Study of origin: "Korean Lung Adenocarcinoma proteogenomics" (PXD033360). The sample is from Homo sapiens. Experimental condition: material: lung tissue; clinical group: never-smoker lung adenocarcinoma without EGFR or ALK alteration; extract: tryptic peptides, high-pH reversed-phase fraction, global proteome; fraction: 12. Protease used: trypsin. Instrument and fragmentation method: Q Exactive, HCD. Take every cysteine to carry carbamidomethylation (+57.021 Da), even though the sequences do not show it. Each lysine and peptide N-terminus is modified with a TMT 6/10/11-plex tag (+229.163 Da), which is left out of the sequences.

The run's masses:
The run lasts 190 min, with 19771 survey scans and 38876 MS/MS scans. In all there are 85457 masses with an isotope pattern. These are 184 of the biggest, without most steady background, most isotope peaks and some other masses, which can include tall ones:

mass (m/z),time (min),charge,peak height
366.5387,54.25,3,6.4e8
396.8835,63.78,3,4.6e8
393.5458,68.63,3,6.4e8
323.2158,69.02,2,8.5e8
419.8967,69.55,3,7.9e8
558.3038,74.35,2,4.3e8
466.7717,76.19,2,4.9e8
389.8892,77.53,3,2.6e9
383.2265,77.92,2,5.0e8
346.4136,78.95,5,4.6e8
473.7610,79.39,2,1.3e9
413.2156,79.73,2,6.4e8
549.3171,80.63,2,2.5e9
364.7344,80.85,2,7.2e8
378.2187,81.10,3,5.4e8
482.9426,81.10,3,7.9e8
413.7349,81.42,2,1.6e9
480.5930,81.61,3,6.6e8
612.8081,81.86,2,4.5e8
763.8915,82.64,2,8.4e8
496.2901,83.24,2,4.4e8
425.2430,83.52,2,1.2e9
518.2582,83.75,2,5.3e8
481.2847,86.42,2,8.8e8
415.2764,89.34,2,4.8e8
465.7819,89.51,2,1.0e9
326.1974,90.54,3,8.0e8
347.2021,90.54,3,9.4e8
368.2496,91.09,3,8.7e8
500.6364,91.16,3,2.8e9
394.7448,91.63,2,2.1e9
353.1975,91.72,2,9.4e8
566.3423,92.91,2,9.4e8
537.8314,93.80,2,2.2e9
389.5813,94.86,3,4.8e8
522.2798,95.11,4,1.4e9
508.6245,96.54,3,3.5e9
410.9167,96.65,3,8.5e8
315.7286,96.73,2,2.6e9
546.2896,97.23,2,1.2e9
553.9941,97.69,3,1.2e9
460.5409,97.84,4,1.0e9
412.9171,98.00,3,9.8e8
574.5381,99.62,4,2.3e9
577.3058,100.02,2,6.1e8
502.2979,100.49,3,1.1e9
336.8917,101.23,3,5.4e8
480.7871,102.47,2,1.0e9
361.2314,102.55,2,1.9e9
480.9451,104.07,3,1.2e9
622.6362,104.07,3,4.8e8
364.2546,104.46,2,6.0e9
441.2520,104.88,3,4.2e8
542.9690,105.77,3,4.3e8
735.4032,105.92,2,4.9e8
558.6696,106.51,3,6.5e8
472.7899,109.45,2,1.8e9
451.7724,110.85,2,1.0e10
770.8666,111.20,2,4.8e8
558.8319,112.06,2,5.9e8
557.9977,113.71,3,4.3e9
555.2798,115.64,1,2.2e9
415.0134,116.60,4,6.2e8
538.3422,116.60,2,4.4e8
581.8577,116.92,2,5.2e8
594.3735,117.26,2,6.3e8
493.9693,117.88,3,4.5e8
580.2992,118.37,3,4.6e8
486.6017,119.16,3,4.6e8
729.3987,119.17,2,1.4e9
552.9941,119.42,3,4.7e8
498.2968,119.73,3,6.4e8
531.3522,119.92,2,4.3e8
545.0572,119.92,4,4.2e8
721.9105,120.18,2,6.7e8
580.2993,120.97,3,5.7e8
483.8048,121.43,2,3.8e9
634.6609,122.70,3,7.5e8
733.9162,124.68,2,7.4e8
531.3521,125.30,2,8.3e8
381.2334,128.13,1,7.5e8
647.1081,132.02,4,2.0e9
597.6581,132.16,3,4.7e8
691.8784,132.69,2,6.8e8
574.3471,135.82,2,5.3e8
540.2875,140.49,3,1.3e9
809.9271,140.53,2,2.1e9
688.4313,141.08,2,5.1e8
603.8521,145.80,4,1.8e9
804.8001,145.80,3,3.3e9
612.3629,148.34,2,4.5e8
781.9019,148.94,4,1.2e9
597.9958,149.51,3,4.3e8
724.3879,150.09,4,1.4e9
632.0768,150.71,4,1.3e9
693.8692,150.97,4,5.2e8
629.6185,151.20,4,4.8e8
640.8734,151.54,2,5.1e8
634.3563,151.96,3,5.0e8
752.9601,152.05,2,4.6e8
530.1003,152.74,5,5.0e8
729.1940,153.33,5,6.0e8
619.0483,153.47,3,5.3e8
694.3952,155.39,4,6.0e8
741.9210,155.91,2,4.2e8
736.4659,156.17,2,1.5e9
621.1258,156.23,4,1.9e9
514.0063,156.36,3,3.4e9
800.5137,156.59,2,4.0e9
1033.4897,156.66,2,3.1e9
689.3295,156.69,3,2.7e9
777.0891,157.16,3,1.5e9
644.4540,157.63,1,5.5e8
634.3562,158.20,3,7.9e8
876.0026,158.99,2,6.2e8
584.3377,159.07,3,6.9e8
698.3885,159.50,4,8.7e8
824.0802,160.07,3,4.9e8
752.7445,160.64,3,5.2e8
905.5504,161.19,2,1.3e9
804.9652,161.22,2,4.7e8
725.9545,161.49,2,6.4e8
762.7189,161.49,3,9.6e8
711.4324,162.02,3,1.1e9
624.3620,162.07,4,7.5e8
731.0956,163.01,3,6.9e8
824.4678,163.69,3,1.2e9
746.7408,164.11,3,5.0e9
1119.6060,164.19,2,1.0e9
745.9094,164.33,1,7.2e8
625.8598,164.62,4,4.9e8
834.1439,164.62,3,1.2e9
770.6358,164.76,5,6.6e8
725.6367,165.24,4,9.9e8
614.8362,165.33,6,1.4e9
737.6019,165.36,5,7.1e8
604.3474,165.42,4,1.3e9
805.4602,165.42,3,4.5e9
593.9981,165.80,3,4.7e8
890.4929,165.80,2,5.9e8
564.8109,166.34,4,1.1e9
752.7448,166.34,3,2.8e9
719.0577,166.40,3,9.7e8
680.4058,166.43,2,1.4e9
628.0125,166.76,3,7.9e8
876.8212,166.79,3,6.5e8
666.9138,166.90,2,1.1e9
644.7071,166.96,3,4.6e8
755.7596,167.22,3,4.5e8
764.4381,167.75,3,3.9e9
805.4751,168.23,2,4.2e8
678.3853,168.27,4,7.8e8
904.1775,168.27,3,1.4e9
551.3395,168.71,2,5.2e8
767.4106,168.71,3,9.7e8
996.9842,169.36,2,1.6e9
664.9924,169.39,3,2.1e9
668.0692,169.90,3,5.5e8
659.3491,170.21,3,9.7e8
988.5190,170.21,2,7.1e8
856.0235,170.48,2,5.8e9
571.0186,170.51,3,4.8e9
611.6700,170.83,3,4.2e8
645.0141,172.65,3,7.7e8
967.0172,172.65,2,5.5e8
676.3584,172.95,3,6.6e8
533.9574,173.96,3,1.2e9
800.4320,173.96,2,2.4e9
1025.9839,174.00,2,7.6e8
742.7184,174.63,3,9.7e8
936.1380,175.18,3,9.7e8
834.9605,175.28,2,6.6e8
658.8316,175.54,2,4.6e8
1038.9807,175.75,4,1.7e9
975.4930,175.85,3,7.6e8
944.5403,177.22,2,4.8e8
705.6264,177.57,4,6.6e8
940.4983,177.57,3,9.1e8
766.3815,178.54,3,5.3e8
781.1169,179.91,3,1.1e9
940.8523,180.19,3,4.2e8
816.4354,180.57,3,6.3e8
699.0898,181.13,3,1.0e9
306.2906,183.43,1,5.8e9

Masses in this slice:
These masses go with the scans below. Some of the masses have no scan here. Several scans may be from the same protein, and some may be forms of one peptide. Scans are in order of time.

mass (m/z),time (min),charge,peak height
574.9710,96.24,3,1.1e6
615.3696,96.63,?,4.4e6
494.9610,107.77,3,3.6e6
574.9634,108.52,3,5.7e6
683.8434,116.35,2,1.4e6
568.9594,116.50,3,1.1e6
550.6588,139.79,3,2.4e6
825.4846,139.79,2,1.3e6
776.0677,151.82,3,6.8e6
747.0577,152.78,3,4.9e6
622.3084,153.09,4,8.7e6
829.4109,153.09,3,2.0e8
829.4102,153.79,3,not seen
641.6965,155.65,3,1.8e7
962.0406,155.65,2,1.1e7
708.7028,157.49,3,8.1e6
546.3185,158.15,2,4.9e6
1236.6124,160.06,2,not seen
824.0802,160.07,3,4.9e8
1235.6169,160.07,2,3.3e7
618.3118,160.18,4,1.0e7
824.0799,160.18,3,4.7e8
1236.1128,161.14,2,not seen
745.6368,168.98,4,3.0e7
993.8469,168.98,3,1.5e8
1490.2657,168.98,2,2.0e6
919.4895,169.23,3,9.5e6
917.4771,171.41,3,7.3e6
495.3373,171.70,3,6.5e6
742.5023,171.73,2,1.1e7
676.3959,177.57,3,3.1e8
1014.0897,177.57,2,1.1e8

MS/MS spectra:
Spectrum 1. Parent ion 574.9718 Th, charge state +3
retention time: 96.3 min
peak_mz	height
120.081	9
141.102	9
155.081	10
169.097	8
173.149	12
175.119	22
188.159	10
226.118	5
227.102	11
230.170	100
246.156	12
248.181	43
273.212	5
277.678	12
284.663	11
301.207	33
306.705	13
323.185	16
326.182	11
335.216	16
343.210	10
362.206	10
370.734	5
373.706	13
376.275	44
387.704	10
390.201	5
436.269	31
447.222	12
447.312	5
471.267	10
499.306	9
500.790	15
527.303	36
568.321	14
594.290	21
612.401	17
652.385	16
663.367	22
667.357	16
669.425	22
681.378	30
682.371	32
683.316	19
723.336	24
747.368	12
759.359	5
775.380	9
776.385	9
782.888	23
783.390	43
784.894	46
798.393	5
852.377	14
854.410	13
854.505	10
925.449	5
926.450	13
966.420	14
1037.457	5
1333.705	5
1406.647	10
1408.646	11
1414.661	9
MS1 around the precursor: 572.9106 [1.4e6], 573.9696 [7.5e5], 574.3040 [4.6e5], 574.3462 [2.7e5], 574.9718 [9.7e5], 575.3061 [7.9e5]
Interpreted peaks: 376.275: y1 +K, 436.269: y7(2+), 500.790: y8(2+) +E, 1333.705: y11 +GFE, 667.357: y11(2+), 390.201: b1 +C, 447.222: b2 +G, 594.290: b3 +F, 723.336: b4 +E, 852.377: b5 +E, 966.420: b7 +GG, 1037.457: b8 +A, 612.401: y3-17, 306.705: y3-17(2+), 669.425: y4-17, 335.216: y4-17(2+), 370.734: y5-17(2+), 854.505: y7-17, 362.206: a1, 226.118: internal AGP, 120.081: F immonium, 230.170: cleaved tag
Best candidate: CGFEEGGAGPRK (confidence 99%)

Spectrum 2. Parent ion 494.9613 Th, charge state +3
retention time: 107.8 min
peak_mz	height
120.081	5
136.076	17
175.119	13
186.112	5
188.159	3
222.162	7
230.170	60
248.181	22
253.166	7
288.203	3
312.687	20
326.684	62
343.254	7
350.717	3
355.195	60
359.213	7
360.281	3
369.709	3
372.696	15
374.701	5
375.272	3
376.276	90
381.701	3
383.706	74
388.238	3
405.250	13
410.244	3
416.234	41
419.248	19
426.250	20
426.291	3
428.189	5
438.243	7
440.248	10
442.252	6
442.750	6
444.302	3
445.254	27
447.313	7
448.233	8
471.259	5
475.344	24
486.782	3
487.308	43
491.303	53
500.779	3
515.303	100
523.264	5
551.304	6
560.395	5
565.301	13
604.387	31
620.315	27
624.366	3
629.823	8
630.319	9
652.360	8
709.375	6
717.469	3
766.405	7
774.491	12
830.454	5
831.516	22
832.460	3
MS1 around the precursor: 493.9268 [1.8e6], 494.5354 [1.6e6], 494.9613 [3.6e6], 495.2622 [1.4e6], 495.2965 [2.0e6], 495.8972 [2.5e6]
Interpreted peaks: 376.276: y1 +K, 491.303: y2 +N(deam), 604.387: y3 +I, 717.469: y4 +L, 774.491: y5 +G, 831.516: y6 +G, 359.213: b1 +E, 416.234: b2 +G, 515.303: b3 +V, 652.360: b4 +H, 326.684: b4(2+), 355.195: b5(2+) +G, 766.405: b6 +G, 383.706: b6(2+), 440.248: b7(2+) +L, 374.701: b6-18(2+), 388.238: a2, 487.308: a3, 624.366: a4, 230.170: cleaved tag
Best candidate: EGVHGGLIN(deam)K (confidence 99%)

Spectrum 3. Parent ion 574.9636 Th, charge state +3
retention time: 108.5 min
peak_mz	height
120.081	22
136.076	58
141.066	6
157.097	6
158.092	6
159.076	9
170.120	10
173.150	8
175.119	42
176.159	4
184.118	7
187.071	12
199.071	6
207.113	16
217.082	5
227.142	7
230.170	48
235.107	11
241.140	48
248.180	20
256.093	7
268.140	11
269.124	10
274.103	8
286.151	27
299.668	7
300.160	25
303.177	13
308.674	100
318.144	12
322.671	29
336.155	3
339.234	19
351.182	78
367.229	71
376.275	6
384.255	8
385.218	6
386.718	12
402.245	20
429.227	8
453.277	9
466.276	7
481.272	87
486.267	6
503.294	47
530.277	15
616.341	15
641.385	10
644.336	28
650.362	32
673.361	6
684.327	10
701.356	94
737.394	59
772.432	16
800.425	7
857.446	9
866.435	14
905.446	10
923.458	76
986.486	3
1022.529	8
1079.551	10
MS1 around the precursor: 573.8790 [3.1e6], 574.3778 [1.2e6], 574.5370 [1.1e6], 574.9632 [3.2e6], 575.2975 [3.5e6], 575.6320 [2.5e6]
Interpreted peaks: 175.119: y1 +R, 303.177: y2 +Q, 402.245: y3 +V, 503.294: y4 +T, 650.362: y5 +F, 737.394: y6 +S, 866.435: y7 +E, 923.458: y8 +G, 1022.529: y9 +V, 1079.551: y10 +G, 367.229: b1 +H, 184.118: b1(2+), 481.272: b2 +N, 241.140: b2(2+), 644.336: b3 +Y, 322.671: b3(2+), 701.356: b4 +G, 351.182: b4(2+), 800.425: b5 +V, 857.446: b6 +G, 429.227: b6(2+), 986.486: b7 +E, 158.092: y1-17, 286.151: y2-17, 385.218: y3-17, 486.267: y4-17, 905.446: y8-18, 684.327: b4-17, 339.234: a1, 453.277: a2, 616.341: a3, 673.361: a4, 772.432: a5, 157.097: internal GV, 159.076: internal GE-28, 187.071: internal GE, 199.071: internal ES-18, 207.113: internal SF-28, 217.082: internal ES, 235.107: internal SF, 256.093: internal GES-18, 274.103: internal GES, 318.144: internal SFT-18, 336.155: internal SFT, 120.081: F immonium, 136.076: Y immonium, 230.170: cleaved tag
Best candidate: HNYGVGESFTVQR (confidence 99%)

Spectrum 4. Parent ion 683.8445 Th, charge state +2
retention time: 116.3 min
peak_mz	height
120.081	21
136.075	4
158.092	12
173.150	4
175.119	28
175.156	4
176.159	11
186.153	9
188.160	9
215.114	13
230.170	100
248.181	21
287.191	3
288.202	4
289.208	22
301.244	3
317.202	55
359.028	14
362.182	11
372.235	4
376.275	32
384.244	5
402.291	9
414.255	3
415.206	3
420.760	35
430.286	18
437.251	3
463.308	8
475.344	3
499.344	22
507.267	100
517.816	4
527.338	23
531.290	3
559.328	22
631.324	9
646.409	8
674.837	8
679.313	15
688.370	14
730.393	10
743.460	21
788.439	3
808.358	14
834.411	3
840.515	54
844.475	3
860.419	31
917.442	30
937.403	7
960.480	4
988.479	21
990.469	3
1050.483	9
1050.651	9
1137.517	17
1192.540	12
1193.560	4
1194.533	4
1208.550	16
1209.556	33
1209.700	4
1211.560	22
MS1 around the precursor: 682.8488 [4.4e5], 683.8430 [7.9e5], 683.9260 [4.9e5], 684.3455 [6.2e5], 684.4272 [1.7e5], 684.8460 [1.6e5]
Interpreted peaks: 175.119: y1 +R, 507.267: y5, 679.313: y7 +GD, 808.358: y8 +E, 937.403: y9 +E, 1050.483: y10 +I, 317.202: b1 +S, 430.286: b2 +I, 559.328: b3 +E, 688.370: b4 +E, 860.419: b6 +GD, 917.442: b7 +G, 988.479: b8 +A, 158.092: y1-17, 215.114: y2-17, 362.182: y3-17, 289.208: a1, 402.291: a2, 960.480: a8, 674.837: prec-18(2+), 120.081: F immonium, 230.170: cleaved tag
Best candidate: SIEEGDGAFGR (confidence 99%)

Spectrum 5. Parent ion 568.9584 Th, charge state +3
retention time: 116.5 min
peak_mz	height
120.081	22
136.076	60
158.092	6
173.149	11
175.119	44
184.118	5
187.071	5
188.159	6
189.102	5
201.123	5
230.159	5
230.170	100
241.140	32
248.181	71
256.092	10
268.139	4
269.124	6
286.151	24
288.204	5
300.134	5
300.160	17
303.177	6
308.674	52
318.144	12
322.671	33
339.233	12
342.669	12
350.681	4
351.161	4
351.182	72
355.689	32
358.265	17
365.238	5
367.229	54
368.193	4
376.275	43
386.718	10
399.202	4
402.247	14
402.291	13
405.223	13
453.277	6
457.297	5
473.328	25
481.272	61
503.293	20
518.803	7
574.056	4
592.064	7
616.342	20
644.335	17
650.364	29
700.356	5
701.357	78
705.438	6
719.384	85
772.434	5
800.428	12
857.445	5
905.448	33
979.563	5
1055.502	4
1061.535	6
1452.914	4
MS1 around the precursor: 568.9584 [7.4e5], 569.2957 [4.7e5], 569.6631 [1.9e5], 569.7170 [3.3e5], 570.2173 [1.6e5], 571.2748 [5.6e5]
Against scan 3, this peptide measures about 18.02 Da lighter. Shared peaks include that scan's b4(2+), b5, b6, y1, y2, y3, y4 and y5. Moved by the same mass: that scan's y6 to 719.384, y8 to 905.448, y10 to 1061.535.
Interpreted peaks: 175.119: y1 +R, 303.177: y2 +Q, 402.247: y3 +V, 503.293: y4 +T, 650.364: y5 +F, 719.384: y6 +S(-h2o), 905.448: y8 +GE, 1061.535: y10 +GV, 367.229: b1 +H, 184.118: b1(2+), 481.272: b2 +N, 241.140: b2(2+), 644.335: b3 +Y, 322.671: b3(2+), 701.357: b4 +G, 351.182: b4(2+), 800.428: b5 +V, 857.445: b6 +G, 1055.502: b8 +ES(-h2o), 158.092: y1-17, 286.151: y2-17, 342.669: b4-17(2+), 339.233: a1, 453.277: a2, 616.342: a3, 772.434: a5, 187.071: internal GE, 201.123: internal TV, 256.092: internal GES(-h2o), 300.134: internal S(-h2o)FT-18, 318.144: internal S(-h2o)FT, 120.081: F immonium, 136.076: Y immonium, 230.170: cleaved tag
Best candidate: HNYGVGES(-h2o)FTVQR (confidence 90%)

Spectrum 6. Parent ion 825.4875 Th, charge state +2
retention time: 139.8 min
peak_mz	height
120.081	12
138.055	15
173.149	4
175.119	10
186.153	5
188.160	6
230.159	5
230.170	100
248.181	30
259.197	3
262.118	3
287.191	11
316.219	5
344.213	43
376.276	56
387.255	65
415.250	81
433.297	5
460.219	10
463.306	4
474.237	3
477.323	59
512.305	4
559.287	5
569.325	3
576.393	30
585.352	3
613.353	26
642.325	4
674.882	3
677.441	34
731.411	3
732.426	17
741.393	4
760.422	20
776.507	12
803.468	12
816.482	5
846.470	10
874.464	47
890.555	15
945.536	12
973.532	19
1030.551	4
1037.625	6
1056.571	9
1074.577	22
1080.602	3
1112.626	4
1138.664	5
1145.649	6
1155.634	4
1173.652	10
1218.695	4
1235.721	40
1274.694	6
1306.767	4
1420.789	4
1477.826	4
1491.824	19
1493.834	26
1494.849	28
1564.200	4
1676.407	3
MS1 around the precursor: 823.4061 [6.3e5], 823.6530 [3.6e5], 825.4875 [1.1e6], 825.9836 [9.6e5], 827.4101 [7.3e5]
Interpreted peaks: 376.276: y1 +K, 477.323: y2 +T, 576.393: y3 +V, 677.441: y4 +T, 776.507: y5 +V, 890.555: y6 +N, 1037.625: y7 +F, 1138.664: y8 +T, 1235.721: y9 +P, 1306.767: y10 +A, 287.191: b1 +G, 344.213: b2 +G, 415.250: b3 +A, 512.305: b4 +P, 613.353: b5 +T, 760.422: b6 +F, 874.464: b7 +N, 973.532: b8 +V, 1074.577: b9 +T, 1173.652: b10 +V, 1274.694: b11 +T, 1218.695: y9-17, 1056.571: b9-18, 1155.634: b10-18, 259.197: a1, 316.219: a2, 387.255: a3, 732.426: a6, 846.470: a7, 945.536: a8, 1145.649: a10, 816.482: prec-18(2+), 262.118: internal FN, 460.219: internal PTFN, 559.287: internal PTFNV, 120.081: F immonium, 230.170: cleaved tag
Best candidate: GGAPTFNVTVTK (confidence 99%)

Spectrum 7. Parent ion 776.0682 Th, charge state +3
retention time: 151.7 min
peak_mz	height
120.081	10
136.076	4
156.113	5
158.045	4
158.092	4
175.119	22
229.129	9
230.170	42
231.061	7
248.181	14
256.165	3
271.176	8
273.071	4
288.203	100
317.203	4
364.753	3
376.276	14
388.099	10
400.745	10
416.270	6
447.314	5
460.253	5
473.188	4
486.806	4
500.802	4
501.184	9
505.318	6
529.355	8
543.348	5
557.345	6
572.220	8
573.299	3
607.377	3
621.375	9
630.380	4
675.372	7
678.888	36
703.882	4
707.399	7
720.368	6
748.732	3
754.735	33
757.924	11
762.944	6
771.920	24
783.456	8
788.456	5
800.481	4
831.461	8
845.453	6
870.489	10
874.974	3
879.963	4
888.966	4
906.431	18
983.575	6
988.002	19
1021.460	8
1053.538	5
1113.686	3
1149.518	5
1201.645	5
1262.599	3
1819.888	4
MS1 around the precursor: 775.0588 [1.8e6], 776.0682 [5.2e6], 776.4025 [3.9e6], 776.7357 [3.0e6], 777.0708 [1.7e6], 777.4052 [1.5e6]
Interpreted peaks: 175.119: y1 +R, 288.203: y2 +L, 317.203: b1 +S, 416.270: b2 +V, 529.355: b3 +I, 800.481: b5 +RD, 400.745: b5(2+), 500.802: b7(2+) +SL, 1113.686: b8 +L, 557.345: b8(2+), 621.375: b9(2+) +Q, 678.888: b10(2+) +D, 707.399: b11(2+) +G, 771.920: b12(2+) +E, 845.453: b13(2+) +F, 888.966: b14(2+) +S, 158.092: y1-17, 271.176: y2-17, 573.299: y5-64, 720.368: y6-64, 906.431: y8-64, 1021.460: y9-64, 1149.518: y10-64, 1262.599: y11-64, 783.456: b5-17, 870.489: b6-17, 983.575: b7-17, 879.963: b14-18(2+), 754.735: prec-64(3+), 120.081: F immonium, 230.170: cleaved tag
Best candidate: SVIRDSLLQDGEFSM(ox)DLR (confidence 99%)

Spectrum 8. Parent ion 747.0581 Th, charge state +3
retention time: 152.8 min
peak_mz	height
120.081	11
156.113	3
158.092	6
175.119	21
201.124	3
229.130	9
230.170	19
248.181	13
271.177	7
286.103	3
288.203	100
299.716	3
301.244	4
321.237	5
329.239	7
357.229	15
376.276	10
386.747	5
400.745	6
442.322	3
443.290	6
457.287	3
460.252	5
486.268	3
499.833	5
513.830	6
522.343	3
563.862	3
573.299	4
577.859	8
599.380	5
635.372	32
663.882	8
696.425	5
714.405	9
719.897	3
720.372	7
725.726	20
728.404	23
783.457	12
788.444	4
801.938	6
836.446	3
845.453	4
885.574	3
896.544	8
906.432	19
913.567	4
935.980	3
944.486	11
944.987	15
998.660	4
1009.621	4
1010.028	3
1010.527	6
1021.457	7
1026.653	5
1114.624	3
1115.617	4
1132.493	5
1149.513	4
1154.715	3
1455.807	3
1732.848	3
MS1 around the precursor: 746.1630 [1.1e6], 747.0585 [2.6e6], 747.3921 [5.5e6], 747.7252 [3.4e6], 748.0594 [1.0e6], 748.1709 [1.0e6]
Compared with scan 7, the neutral mass is about 87.03 Da lighter. Shared peaks include scan 7's y1 and y2. Shifted by that mass, divided by the ion's charge: scan 7's b2 to 329.239 (b1 here), b3 to 442.322 (b2 here), b5(2+) to 357.229 (b4(2+) here), b7(2+) to 457.287 (b6(2+) here), b8 to 1026.653 (b7 here).
Interpreted peaks: 175.119: y1 +R, 288.203: y2 +L, 329.239: b1 +V, 442.322: b2 +I, 299.716: b3(2+) +R, 357.229: b4(2+) +D, 400.745: b5(2+) +S, 913.567: b6 +L, 457.287: b6(2+), 1026.653: b7 +L, 513.830: b7(2+), 1154.715: b8 +Q, 577.859: b8(2+), 635.372: b9(2+) +D, 663.882: b10(2+) +G, 1455.807: b11 +E, 728.404: b11(2+), 801.938: b12(2+) +F, 845.453: b13(2+) +S, 158.092: y1-17, 271.177: y2-17, 486.268: y4-64, 573.299: y5-64, 720.372: y6-64, 906.432: y8-64, 1021.457: y9-64, 1149.513: y10-64, 696.425: b4-17, 783.457: b5-17, 896.544: b6-17, 1009.621: b7-17, 719.897: b11-17(2+), 836.446: b13-18(2+), 301.244: a1, 885.574: a6, 998.660: a7, 725.726: prec-64(3+), 201.124: internal SL, 120.081: F immonium, 230.170: cleaved tag
Best candidate: VIRDSLLQDGEFSM(ox)DLR (confidence 99%)

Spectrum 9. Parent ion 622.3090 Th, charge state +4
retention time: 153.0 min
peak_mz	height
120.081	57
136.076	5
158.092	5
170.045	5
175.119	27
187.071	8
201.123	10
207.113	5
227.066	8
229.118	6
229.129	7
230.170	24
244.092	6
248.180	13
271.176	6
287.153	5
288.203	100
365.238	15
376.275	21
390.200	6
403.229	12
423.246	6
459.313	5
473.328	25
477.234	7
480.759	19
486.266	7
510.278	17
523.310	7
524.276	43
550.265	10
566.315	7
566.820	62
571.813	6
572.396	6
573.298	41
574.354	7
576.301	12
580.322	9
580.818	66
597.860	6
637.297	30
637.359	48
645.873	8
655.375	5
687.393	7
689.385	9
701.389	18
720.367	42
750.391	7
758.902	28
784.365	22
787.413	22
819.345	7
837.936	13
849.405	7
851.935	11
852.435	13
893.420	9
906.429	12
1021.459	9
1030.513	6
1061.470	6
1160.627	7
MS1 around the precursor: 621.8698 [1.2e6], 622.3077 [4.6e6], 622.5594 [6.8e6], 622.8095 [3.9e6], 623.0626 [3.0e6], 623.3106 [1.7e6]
Against scan 7, this peptide measures about 160.02 Da heavier. Shared peaks include scan 7's y1 and y2. Shifted by that mass, divided by the ion's charge: that scan's b1 to 477.234 (b2 here), b2 to 576.301 (b3 here), b3 to 689.385 (b4 here), b5(2+) to 480.759 (b6(2+) here), b7(2+) to 580.818 (b8(2+) here).
Interpreted peaks: 175.119: y1 +R, 288.203: y2 +L, 403.229: y3 +D, 550.265: y4 +M(ox), 637.297: y5 +S, 784.365: y6 +F, 390.200: b1 +C, 477.234: b2 +S, 576.301: b3 +V, 689.385: b4 +I, 423.246: b5(2+) +R, 480.759: b6(2+) +D, 524.276: b7(2+) +S, 1160.627: b8 +L, 580.818: b8(2+), 637.359: b9(2+) +L, 701.389: b10(2+) +Q, 758.902: b11(2+) +D, 787.413: b12(2+) +G, 851.935: b13(2+) +E, 158.092: y1-17, 271.176: y2-17, 486.266: y4-64, 573.298: y5-64, 720.367: y6-64, 849.405: y7-64, 906.429: y8-64, 1021.459: y9-64, 1030.513: b7-17, 571.813: b8-18(2+), 750.391: b11-17(2+), 187.071: internal GE, 201.123: internal SL, 229.118: internal DL, 244.092: internal QD, 120.081: F immonium, 230.170: cleaved tag, 852.435: b13(2+)+i
Best candidate: CSVIRDSLLQDGEFSM(ox)DLR (confidence 99%)

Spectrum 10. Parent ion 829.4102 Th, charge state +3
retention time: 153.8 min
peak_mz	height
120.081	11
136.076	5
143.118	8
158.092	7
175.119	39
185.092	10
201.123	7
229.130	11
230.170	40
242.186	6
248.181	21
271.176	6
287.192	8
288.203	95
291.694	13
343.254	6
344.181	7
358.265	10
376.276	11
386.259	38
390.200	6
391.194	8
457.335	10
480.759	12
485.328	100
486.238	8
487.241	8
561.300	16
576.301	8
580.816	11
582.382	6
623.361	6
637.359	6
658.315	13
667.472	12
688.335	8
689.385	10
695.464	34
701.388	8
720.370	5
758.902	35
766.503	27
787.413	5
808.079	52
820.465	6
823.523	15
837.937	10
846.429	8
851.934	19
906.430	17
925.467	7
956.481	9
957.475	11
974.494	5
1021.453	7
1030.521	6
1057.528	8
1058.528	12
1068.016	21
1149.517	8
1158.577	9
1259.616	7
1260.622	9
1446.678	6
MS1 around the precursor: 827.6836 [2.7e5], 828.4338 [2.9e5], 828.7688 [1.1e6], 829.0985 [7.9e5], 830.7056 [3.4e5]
Same neutral mass as scan 9, at another charge. Shared peaks include that scan's b8(2+), b9(2+), b10(2+), b11(2+), b12(2+), b13(2+), y1 and y2.
Interpreted peaks: 175.119: y1 +R, 288.203: y2 +L, 390.200: b1 +C, 576.301: b3 +SV, 689.385: b4 +I, 480.759: b6(2+) +RD, 580.816: b8(2+) +SL, 637.359: b9(2+) +L, 701.388: b10(2+) +Q, 758.902: b11(2+) +D, 787.413: b12(2+) +G, 851.934: b13(2+) +E, 925.467: b14(2+) +F, 158.092: y1-17, 271.176: y2-17, 720.370: y6-64, 906.430: y8-64, 1021.453: y9-64, 1149.517: y10-64, 1030.521: b7-17, 808.079: prec-64(3+), 120.081: F immonium, 230.170: cleaved tag
Best candidate: CSVIRDSLLQDGEFSM(ox)DLR (confidence 99%)

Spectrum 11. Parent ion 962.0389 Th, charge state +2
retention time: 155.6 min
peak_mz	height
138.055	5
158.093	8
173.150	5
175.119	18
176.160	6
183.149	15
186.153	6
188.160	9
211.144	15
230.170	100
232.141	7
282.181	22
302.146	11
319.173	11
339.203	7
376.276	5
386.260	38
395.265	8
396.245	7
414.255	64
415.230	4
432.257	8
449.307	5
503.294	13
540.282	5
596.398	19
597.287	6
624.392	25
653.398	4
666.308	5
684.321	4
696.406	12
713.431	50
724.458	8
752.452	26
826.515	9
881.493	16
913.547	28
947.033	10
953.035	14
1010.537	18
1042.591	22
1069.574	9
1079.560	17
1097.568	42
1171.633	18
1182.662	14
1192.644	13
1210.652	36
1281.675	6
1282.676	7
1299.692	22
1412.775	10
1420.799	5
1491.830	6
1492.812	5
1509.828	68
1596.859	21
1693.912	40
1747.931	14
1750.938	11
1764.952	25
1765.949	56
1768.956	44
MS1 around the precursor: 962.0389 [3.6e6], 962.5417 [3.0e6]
Interpreted peaks: 175.119: y1 +R, 232.141: y2 +G, 319.173: y3 +S, 432.257: y4 +L, 503.294: y5 +A, 713.431: y7 +PI, 826.515: y8 +I, 913.547: y9 +S, 1042.591: y10 +E, 1171.633: y11 +E, 1299.692: y12 +Q, 1412.775: y13 +I, 1509.828: y14 +P, 1596.859: y15 +S, 414.255: b2 +PS, 624.392: b4 +PI, 752.452: b5 +Q, 881.493: b6 +E, 1010.537: b7 +E, 1097.568: b8 +S, 1210.652: b9 +I, 1420.799: b11 +PI, 1491.830: b12 +A, 158.093: y1-17, 302.146: y3-17, 415.230: y4-17, 696.406: y7-17, 1281.675: y12-18, 1282.676: y12-17, 1492.812: y14-17, 396.245: b2-18, 1079.560: b8-18, 1192.644: b9-18, 386.260: a2, 596.398: a4, 724.458: a5, 1069.574: a8, 1182.662: a9, 953.035: prec-18(2+), 183.149: internal PI-28, 211.144: internal PI, 282.181: internal PIA, 339.203: internal PIQ, 395.265: internal IPIA, 597.287: internal PIQEE, 684.321: internal PIQEES, 230.170: cleaved tag
Best candidate: PSPIQEESIPIALSGR (confidence 99%)

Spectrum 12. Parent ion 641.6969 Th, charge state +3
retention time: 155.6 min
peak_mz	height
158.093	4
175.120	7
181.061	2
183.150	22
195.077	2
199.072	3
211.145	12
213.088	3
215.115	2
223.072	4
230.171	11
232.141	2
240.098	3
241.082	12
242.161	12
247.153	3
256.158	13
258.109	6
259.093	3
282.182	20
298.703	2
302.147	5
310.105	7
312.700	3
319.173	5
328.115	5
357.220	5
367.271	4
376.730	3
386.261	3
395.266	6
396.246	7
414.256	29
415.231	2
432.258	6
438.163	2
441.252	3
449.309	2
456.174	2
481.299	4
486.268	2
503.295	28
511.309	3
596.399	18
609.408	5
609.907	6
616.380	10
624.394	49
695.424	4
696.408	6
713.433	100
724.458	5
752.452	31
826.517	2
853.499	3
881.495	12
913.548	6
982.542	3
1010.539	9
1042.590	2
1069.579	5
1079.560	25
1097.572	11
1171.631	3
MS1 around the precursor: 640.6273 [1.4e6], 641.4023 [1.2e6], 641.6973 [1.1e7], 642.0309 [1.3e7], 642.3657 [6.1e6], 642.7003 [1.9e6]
Same neutral mass as scan 11, at another charge and at about the same time. Recurring here: scan 11's y3, y4, y5, y7, y8, y9, y10 and y11.
Interpreted peaks: 175.120: y1 +R, 232.141: y2 +G, 319.173: y3 +S, 432.258: y4 +L, 503.295: y5 +A, 616.380: y6 +I, 713.433: y7 +P, 357.220: y7(2+), 826.517: y8 +I, 913.548: y9 +S, 1042.590: y10 +E, 1171.631: y11 +E, 414.256: b2 +PS, 511.309: b3 +P, 624.394: b4 +I, 752.452: b5 +Q, 881.495: b6 +E, 1010.539: b7 +E, 1097.572: b8 +S, 158.093: y1-17, 215.115: y2-17, 302.147: y3-17, 415.231: y4-17, 486.268: y5-17, 695.424: y7-18, 696.408: y7-17, 396.246: b2-18, 1079.560: b8-18, 386.261: a2, 596.399: a4, 724.458: a5, 853.499: a6, 982.542: a7, 1069.579: a8, 183.150: internal PI-28, 211.145: internal PI, 240.098: internal QE-18, 241.082: internal EE-18, 258.109: internal QE, 259.093: internal EE, 282.182: internal PIA, 395.266: internal IPIA, 230.171: cleaved tag
Best candidate: PSPIQEESIPIALSGR (confidence 99%)

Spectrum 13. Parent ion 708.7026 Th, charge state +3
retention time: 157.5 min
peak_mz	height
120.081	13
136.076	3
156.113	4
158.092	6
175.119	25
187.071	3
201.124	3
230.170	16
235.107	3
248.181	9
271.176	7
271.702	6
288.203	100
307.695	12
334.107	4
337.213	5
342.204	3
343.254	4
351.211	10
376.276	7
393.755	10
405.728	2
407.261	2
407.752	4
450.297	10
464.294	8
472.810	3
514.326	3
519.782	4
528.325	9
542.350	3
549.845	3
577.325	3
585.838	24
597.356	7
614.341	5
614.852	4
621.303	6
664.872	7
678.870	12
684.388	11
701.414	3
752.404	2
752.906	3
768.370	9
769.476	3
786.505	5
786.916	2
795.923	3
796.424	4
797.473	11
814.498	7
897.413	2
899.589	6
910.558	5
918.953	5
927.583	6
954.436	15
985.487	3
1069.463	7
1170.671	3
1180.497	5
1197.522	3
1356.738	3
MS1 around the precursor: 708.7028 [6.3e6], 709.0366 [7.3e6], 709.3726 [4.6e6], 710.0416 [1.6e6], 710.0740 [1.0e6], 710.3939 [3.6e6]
Interpreted peaks: 175.119: y1 +R, 288.203: y2 +L, 621.303: y5 +SMD, 768.370: y6 +F, 897.413: y7 +E, 954.436: y8 +G, 1069.463: y9 +D, 1197.522: y10 +Q, 343.254: b1 +I, 307.695: b3(2+) +RD, 701.414: b4 +S, 351.211: b4(2+), 814.498: b5 +L, 407.752: b5(2+), 927.583: b6 +L, 464.294: b6(2+), 528.325: b7(2+) +Q, 1170.671: b8 +D, 585.838: b8(2+), 1356.738: b10 +GE, 678.870: b10(2+), 752.404: b11(2+) +F, 795.923: b12(2+) +S, 918.953: b14(2+) +MD, 158.092: y1-17, 271.176: y2-17, 1180.497: y10-17, 597.356: b3-17, 684.388: b4-17, 342.204: b4-18(2+), 797.473: b5-17, 910.558: b6-17, 577.325: b8-17(2+), 786.916: b12-18(2+), 786.505: a5, 899.589: a6, 187.071: internal GE, 201.124: internal SL, 235.107: internal FS, 334.107: internal SMD, 120.081: F immonium, 230.170: cleaved tag, 752.906: b11(2+)+i, 796.424: b12(2+)+i
Best candidate: IRDSLLQDGEFSMDLR (confidence 99%)

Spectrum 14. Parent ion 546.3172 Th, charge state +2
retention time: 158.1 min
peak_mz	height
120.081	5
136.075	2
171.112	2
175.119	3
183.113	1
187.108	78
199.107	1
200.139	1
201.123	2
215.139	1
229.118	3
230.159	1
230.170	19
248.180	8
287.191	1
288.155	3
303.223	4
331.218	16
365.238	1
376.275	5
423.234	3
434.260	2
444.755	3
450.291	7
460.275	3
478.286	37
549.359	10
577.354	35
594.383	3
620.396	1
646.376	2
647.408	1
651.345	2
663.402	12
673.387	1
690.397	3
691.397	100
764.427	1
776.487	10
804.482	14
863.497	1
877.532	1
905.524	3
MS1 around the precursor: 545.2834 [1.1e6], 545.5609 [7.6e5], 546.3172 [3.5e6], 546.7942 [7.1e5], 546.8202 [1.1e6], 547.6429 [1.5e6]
Interpreted peaks: 187.108: y2 +PA, 288.155: y3 +T, 331.218: b1 +T, 478.286: b2 +F, 577.354: b3 +V, 691.397: b4 +N, 804.482: b5 +I, 905.524: b6 +T, 460.275: b2-18, 673.387: b4-18, 303.223: a1, 450.291: a2, 549.359: a3, 663.402: a4, 776.487: a5, 877.532: a6, 171.112: internal TP-28, 199.107: internal TP, 215.139: internal IT, 120.081: F immonium, 230.170: cleaved tag
Best candidate: TFVNITPA (confidence 98%)

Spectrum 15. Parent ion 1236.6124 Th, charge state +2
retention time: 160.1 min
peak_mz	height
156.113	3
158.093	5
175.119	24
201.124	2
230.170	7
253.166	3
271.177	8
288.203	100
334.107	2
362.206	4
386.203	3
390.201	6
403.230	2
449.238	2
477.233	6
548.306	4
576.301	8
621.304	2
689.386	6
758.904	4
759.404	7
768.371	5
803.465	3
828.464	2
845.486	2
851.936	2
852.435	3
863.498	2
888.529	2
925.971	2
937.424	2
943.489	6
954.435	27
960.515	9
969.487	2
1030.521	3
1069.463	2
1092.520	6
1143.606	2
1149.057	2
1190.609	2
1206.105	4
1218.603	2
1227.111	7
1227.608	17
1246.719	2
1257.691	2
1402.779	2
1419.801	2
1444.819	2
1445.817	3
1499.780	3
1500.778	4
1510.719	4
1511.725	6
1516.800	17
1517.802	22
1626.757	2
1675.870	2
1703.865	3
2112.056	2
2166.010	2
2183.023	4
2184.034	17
Interpreted peaks: 175.119: y1 +R, 288.203: y2 +L, 403.230: y3 +D, 621.304: y5 +SM, 768.371: y6 +F, 954.435: y8 +GE, 1069.463: y9 +D, 1511.725: y13, 1626.757: y14 +D, 390.201: b1 +C, 477.233: b2 +S, 576.301: b3 +V, 689.386: b4 +I, 845.486: b5 +R, 960.515: b6 +D, 1402.779: b10, 1517.802: b11 +D, 759.404: b11(2+), 1703.865: b13 +GE, 852.435: b13(2+), 925.971: b14(2+) +F, 969.487: b15(2+) +S, 2184.034: b17 +MD, 1092.520: b17(2+), 1149.057: b18(2+) +L, 158.093: y1-17, 271.177: y2-17, 386.203: y3-17, 937.424: y8-17, 828.464: b5-17, 943.489: b6-17, 1030.521: b7-17, 1143.606: b8-17, 1499.780: b11-18, 1500.778: b11-17, 2166.010: b17-18, 362.206: a1, 449.238: a2, 548.306: a3, 1227.111: prec-18(2+), 1227.608: prec-17(2+), 201.124: internal SL, 334.107: internal SMD, 230.170: cleaved tag
Best candidate: CSVIRDSLLQ(deam)DGEFSMDLR isolated at M+1 (confidence 90%)

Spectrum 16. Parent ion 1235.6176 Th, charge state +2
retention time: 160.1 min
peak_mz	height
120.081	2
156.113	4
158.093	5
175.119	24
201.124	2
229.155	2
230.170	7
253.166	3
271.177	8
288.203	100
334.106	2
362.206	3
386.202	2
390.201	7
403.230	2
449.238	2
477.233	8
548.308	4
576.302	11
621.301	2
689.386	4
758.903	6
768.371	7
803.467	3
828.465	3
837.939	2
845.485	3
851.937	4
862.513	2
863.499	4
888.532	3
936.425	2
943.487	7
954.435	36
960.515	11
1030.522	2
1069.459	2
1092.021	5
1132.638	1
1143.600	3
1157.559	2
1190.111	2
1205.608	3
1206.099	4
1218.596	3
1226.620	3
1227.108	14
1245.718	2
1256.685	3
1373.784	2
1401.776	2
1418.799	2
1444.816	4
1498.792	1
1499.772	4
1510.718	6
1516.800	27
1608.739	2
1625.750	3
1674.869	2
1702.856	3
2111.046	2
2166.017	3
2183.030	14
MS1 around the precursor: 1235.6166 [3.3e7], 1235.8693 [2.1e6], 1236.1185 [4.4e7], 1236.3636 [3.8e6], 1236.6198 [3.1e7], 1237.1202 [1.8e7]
Relative to scan 9, the neutral mass is about 15.99 Da lighter. The peaks in common include scan 9's b2, b3, b4, b11(2+), b13(2+), y1, y2 and y3. Shifted by that mass: scan 9's y5 to 621.301, y6 to 768.371.
Interpreted peaks: 175.119: y1 +R, 288.203: y2 +L, 403.230: y3 +D, 621.301: y5 +SM, 768.371: y6 +F, 954.435: y8 +GE, 1069.459: y9 +D, 1510.718: y13, 1625.750: y14 +D, 390.201: b1 +C, 477.233: b2 +S, 576.302: b3 +V, 689.386: b4 +I, 845.485: b5 +R, 960.515: b6 +D, 1401.776: b10, 1516.800: b11 +D, 758.903: b11(2+), 1702.856: b13 +GE, 851.937: b13(2+), 2183.030: b17, 1092.021: b17(2+), 158.093: y1-17, 271.177: y2-17, 386.202: y3-17, 936.425: y8-18, 828.465: b5-17, 943.487: b6-17, 1030.522: b7-17, 1143.600: b8-17, 1256.685: b9-17, 1498.792: b11-18, 1499.772: b11-17, 2166.017: b17-17, 362.206: a1, 449.238: a2, 548.308: a3, 1373.784: a10, 1674.869: a13, 1226.620: prec-18(2+), 1227.108: prec-17(2+), 201.124: internal SL, 334.106: internal SMD, 120.081: F immonium, 230.170: cleaved tag
Best candidate: CSVIRDSLLQDGEFSMDLR (confidence 99%)

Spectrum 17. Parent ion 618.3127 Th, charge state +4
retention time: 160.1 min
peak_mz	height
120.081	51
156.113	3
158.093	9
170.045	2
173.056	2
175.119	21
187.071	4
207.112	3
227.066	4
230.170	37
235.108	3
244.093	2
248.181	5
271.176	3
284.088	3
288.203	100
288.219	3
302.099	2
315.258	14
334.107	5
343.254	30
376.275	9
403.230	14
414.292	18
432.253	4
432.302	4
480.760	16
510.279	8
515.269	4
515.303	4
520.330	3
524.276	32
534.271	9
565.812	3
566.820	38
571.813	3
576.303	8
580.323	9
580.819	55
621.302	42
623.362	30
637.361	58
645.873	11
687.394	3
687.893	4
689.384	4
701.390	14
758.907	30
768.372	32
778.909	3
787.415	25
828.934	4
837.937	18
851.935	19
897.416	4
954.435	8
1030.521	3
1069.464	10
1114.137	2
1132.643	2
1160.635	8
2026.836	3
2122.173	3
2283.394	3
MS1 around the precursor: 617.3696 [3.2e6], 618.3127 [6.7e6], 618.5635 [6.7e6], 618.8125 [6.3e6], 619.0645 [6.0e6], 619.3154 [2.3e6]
Same neutral mass as scan 16, in a different charge state and at about the same time. Recurring here: scan 16's b13(2+), y1, y2, y3, y5, y6, y8 and y9.
Interpreted peaks: 175.119: y1 +R, 288.203: y2 +L, 403.230: y3 +D, 534.271: y4 +M, 621.302: y5 +S, 768.372: y6 +F, 897.416: y7 +E, 954.435: y8 +G, 1069.464: y9 +D, 576.303: b3 +CSV, 689.384: b4 +I, 480.760: b6(2+) +RD, 524.276: b7(2+) +S, 1160.635: b8 +L, 580.819: b8(2+), 637.361: b9(2+) +L, 701.390: b10(2+) +Q, 758.907: b11(2+) +D, 787.415: b12(2+) +G, 851.935: b13(2+) +E, 158.093: y1-17, 271.176: y2-17, 1030.521: b7-17, 515.269: b7-18(2+), 571.813: b8-18(2+), 1132.643: a8, 173.056: internal DG, 187.071: internal GE, 207.112: internal FS-28, 235.108: internal FS, 244.093: internal QD, 284.088: internal DGE-18, 302.099: internal DGE, 334.107: internal SMD, 120.081: F immonium, 230.170: cleaved tag
Best candidate: CSVIRDSLLQDGEFSMDLR (confidence 99%)

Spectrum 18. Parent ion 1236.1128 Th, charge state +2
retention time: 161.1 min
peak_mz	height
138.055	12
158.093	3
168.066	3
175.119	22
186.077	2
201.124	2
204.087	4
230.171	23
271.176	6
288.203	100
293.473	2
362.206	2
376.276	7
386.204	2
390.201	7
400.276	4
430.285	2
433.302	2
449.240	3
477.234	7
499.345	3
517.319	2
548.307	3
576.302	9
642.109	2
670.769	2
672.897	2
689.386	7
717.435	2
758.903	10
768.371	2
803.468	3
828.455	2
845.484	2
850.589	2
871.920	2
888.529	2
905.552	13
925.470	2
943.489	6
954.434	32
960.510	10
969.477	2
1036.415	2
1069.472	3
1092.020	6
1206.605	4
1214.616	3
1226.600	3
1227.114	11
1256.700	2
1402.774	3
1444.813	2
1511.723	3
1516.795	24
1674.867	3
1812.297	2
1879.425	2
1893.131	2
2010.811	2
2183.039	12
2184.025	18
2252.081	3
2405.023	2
Interpreted peaks: 175.119: y1 +R, 288.203: y2 +L, 768.371: y6, 954.434: y8 +GE, 1069.472: y9 +D, 390.201: b1 +C, 477.234: b2 +S, 576.302: b3 +V, 689.386: b4 +I, 845.484: b5 +R, 960.510: b6 +D, 1516.795: b11, 758.903: b11(2+), 925.470: b14(2+) +GEF, 2183.039: b17 +SMD, 1092.020: b17(2+), 158.093: y1-17, 271.176: y2-17, 386.204: y3-17, 828.455: b5-17, 943.489: b6-17, 362.206: a1, 449.240: a2, 548.307: a3, 1227.114: prec-17(2+), 201.124: internal SL, 230.171: cleaved tag, 2184.025: b17+i
Best candidate: CSVIRDSLLQDGEFSMDLR isolated at M+1 (confidence 90%)

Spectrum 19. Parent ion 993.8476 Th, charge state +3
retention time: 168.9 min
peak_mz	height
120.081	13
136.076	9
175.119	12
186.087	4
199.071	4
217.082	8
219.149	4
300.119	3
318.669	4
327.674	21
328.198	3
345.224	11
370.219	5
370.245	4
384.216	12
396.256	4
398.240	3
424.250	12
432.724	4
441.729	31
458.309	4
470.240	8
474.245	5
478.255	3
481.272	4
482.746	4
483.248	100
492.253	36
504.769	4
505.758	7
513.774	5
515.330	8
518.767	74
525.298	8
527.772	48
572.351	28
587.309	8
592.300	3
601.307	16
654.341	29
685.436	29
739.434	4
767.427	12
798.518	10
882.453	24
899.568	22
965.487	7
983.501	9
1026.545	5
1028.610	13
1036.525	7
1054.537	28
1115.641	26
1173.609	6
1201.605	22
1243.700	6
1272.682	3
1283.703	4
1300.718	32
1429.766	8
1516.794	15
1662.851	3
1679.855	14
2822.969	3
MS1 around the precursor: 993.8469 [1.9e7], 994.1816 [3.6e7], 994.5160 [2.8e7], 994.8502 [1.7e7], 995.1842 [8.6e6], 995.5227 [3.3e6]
Interpreted peaks: 175.119: y1 +R, 345.224: y3 +GL, 458.309: y4 +L, 515.330: y5 +G, 572.351: y6 +G, 685.436: y7 +L, 798.518: y8 +I, 899.568: y9 +T, 1028.610: y10 +E, 1115.641: y11 +S, 1243.700: y12 +Q, 1300.718: y13 +G, 1429.766: y14 +E, 1516.794: y15 +S, 1679.855: y16 +Y, 424.250: b2 +GH, 525.298: b3 +T, 654.341: b4 +E, 327.674: b4(2+), 767.427: b5 +I, 384.216: b5(2+), 882.453: b6 +D, 441.729: b6(2+), 983.501: b7 +T, 492.253: b7(2+), 1054.537: b8 +A, 527.772: b8(2+), 1201.605: b9 +F, 601.307: b9(2+), 328.198: y3-17, 1283.703: y13-17, 318.669: b4-18(2+), 432.724: b6-18(2+), 965.487: b7-18, 483.248: b7-18(2+), 1036.525: b8-18, 518.767: b8-18(2+), 592.300: b9-18(2+), 396.256: a2, 739.434: a5, 1026.545: a8, 1173.609: a9, 186.087: internal GQ, 199.071: internal DT-18, 217.082: internal DT, 120.081: F immonium, 136.076: Y immonium
Best candidate: GHTEIDTAFVYSEGQSETILGGLGLR (confidence 99%)

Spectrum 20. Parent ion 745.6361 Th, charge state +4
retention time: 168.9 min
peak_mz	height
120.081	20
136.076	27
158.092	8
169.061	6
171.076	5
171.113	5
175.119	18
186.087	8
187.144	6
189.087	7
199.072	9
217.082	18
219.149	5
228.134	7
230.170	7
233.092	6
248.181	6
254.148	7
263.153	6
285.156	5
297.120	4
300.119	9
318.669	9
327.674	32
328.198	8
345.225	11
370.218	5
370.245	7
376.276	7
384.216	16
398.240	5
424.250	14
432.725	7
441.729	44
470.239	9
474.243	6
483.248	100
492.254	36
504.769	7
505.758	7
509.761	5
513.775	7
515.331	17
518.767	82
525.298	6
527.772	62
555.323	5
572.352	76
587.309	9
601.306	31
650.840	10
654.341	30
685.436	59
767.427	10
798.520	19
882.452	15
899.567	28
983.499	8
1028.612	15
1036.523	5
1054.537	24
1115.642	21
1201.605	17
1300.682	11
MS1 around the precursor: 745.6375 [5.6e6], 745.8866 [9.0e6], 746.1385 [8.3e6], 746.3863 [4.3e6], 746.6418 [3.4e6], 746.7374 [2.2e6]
The same neutral mass as scan 19, in a different charge state and at about the same time. Shared peaks include scan 19's y3, y5, y6, y7, y8, y9, y10 and y11.
Interpreted peaks: 175.119: y1 +R, 345.225: y3 +GL, 515.331: y5 +GL, 572.352: y6 +G, 685.436: y7 +L, 798.520: y8 +I, 899.567: y9 +T, 1028.612: y10 +E, 1115.642: y11 +S, 424.250: b2 +GH, 525.298: b3 +T, 263.153: b3(2+), 654.341: b4 +E, 327.674: b4(2+), 767.427: b5 +I, 384.216: b5(2+), 882.452: b6 +D, 441.729: b6(2+), 983.499: b7 +T, 492.254: b7(2+), 1054.537: b8 +A, 527.772: b8(2+), 1201.605: b9 +F, 601.306: b9(2+), 1300.682: b10 +V, 650.840: b10(2+), 158.092: y1-17, 328.198: y3-17, 555.323: y6-17, 254.148: b3-18(2+), 318.669: b4-18(2+), 432.725: b6-18(2+), 483.248: b7-18(2+), 1036.523: b8-18, 518.767: b8-18(2+), 171.113: internal LG, 186.087: internal GQ, 189.087: internal DT-28, 199.072: internal DT-18, 217.082: internal DT, 228.134: internal LGG, 285.156: internal GGLG, 120.081: F immonium, 136.076: Y immonium, 230.170: cleaved tag
Best candidate: GHTEIDTAFVYSEGQSETILGGLGLR (confidence 95%)

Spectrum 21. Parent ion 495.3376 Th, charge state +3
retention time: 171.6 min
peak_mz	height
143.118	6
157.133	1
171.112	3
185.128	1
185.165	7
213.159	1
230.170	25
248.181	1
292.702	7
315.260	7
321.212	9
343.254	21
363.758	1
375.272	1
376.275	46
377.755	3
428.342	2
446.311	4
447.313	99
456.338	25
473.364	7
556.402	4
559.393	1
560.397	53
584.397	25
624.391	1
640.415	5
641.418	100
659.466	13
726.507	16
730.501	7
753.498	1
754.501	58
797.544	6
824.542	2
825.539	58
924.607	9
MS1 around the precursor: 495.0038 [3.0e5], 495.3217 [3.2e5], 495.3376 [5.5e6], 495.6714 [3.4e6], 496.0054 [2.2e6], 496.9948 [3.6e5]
Interpreted peaks: 376.275: y1 +K, 447.313: y2 +A, 560.397: y3 +L, 659.466: y4 +V, 730.501: y5 +A, 343.254: b1 +L, 456.338: b2 +L, 584.397: b3 +Q, 641.418: b4 +G, 754.501: b5 +L, 825.539: b6 +A, 924.607: b7 +V, 624.391: b4-17, 315.260: a1, 428.342: a2, 556.402: a3, 726.507: a5, 797.544: a6, 143.118: internal GL-28, 157.133: internal LA-28, 171.112: internal GL, 185.128: internal LA, 185.165: internal VL-28, 213.159: internal VL, 230.170: cleaved tag
Best candidate: LLQGLAVLAK (confidence 99%)

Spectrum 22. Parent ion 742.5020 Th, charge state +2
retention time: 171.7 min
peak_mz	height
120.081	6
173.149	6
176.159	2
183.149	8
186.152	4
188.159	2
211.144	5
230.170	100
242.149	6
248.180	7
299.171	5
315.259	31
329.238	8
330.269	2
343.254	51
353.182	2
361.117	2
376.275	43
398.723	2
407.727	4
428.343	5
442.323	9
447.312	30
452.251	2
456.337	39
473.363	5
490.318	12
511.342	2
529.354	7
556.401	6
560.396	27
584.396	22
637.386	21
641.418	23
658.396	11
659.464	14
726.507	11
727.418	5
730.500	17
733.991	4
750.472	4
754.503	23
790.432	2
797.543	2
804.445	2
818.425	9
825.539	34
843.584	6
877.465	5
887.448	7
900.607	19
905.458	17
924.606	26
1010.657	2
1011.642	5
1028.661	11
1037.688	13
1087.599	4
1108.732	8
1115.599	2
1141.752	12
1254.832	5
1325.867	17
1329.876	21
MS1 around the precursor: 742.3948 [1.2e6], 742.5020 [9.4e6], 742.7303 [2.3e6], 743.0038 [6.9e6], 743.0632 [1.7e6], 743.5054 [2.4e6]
The same neutral mass as scan 21, at another charge and at about the same time. Recurring here: scan 21's b5, b6, b7, y1, y2, y3, y4 and y5.
Interpreted peaks: 376.275: y1 +K, 447.312: y2 +A, 560.396: y3 +L, 659.464: y4 +V, 730.500: y5 +A, 843.584: y6 +L, 900.607: y7 +G, 1028.661: y8 +Q, 1141.752: y9 +L, 343.254: b1 +L, 456.337: b2 +L, 584.396: b3 +Q, 641.418: b4 +G, 754.503: b5 +L, 825.539: b6 +A, 924.606: b7 +V, 1037.688: b8 +L, 1108.732: b9 +A, 1011.642: y8-17, 315.259: a1, 428.343: a2, 556.401: a3, 726.507: a5, 797.543: a6, 733.991: prec-17(2+), 242.149: internal LQ, 299.171: internal LQG, 230.170: cleaved tag
Best candidate: LLQGLAVLAK (confidence 99%)

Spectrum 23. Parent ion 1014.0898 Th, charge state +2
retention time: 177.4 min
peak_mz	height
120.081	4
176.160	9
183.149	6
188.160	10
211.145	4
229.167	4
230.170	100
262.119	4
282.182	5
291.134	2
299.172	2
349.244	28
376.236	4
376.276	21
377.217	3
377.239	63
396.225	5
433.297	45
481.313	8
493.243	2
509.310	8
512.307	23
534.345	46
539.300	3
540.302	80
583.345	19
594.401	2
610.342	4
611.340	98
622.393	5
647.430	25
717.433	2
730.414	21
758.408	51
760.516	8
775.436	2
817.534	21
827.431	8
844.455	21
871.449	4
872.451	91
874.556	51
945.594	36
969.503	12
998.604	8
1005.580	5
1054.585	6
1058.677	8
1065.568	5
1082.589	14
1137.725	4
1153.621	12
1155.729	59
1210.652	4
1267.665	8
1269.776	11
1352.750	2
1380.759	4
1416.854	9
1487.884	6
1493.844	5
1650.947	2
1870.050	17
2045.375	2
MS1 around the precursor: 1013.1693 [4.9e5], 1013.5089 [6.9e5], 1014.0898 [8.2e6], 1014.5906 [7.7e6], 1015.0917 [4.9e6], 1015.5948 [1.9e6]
Interpreted peaks: 376.276: y1 +K, 433.297: y2 +G, 534.345: y3 +T, 647.430: y4 +L, 760.516: y5 +L, 817.534: y6 +G, 874.556: y7 +G, 945.594: y8 +A, 1058.677: y9 +L, 1155.729: y10 +P, 1269.776: y11 +N, 1416.854: y12 +F, 1487.884: y13 +A, 1650.947: y14 +Y, 377.239: b1 +F, 540.302: b2 +Y, 611.340: b3 +A, 758.408: b4 +F, 872.451: b5 +N, 969.503: b6 +P, 1082.589: b7 +L, 1153.621: b8 +A, 1210.652: b9 +G, 1267.665: b10 +G, 1380.759: b11 +L, 1493.844: b12 +L, 1137.725: y10-18, 1065.568: b7-17, 349.244: a1, 512.307: a2, 583.345: a3, 730.414: a4, 844.455: a5, 1352.750: a11, 1005.580: prec-17(2+), 183.149: internal PL-28, 211.145: internal PL, 262.119: internal FN, 282.182: internal PLA, 299.172: internal LAGG, 396.225: internal NPLA, 509.310: internal PLAGGL, 120.081: F immonium, 230.170: cleaved tag
Best candidate: FYAFNPLAGGLLTGK (confidence 99%)

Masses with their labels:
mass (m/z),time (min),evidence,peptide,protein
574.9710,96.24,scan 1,CGFEEGGAGPRK,GIGYF1
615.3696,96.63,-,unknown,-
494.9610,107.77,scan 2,EGVHGGLIN(deam)K,PFN1
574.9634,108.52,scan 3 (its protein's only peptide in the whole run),HNYGVGESFTVQR,HLA-DRB5 (or a close relative) (rests on one peptide)
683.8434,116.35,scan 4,SIEEGDGAFGR,GIGYF1
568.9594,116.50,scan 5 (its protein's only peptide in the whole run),HNYGVGES(-h2o)FTVQR,HLA-DRB5 (or a close relative) (rests on one peptide)
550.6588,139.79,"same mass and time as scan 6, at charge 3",GGAPTFNVTVTK,PFN1
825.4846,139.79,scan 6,GGAPTFNVTVTK,PFN1
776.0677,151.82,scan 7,SVIRDSLLQDGEFSM(ox)DLR,PFN1
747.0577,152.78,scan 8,VIRDSLLQDGEFSM(ox)DLR,PFN1
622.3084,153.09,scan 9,CSVIRDSLLQDGEFSM(ox)DLR,PFN1
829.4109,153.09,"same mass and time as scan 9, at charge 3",CSVIRDSLLQDGEFSM(ox)DLR,PFN1
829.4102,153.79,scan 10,CSVIRDSLLQDGEFSM(ox)DLR,PFN1
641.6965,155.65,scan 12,PSPIQEESIPIALSGR,DDX6
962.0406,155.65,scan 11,PSPIQEESIPIALSGR,DDX6
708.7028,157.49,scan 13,IRDSLLQDGEFSMDLR,PFN1
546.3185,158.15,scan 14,TFVNITPA,PFN1
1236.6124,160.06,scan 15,CSVIRDSLLQ(deam)DGEFSMDLR isolated at M+1,PFN1
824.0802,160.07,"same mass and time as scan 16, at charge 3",CSVIRDSLLQDGEFSMDLR,PFN1
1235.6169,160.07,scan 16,CSVIRDSLLQDGEFSMDLR,PFN1
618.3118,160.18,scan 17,CSVIRDSLLQDGEFSMDLR,PFN1
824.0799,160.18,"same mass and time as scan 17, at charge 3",CSVIRDSLLQDGEFSMDLR,PFN1
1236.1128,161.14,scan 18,CSVIRDSLLQDGEFSMDLR isolated at M+1,PFN1
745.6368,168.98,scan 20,GHTEIDTAFVYSEGQSETILGGLGLR,AKR7A3
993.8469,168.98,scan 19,GHTEIDTAFVYSEGQSETILGGLGLR,AKR7A3
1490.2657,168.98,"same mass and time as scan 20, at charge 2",GHTEIDTAFVYSEGQSETILGGLGLR,AKR7A3
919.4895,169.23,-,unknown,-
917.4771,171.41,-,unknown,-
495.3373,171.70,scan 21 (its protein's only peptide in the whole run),LLQGLAVLAK,DPY30 (rests on one peptide)
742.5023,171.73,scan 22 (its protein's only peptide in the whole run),LLQGLAVLAK,DPY30 (rests on one peptide)
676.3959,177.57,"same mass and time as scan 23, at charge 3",FYAFNPLAGGLLTGK,AKR7A3
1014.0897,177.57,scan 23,FYAFNPLAGGLLTGK,AKR7A3

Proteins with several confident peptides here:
- Scans 1 and 4: 2 peptides of GRB10-interacting GYF protein 1 (GIGYF1, O75420). These scans cover residues 137-147 and 177-188 of its 1035 residues.
- Scans 2, 6, 7, 8, 9, 10, 13, 14, 15, 16, 17 and 18: 7 peptides of Profilin-1 (PFN1, P07737). These scans cover residues 39-46, 71-89, 94-105 and 117-126 of its 140 residues.
- Scans 19, 20 and 23: 2 peptides of Aldo-keto reductase family 7 member A3 (AKR7A3, O95154). These scans cover residues 39-64 and 194-208 of its 331 residues.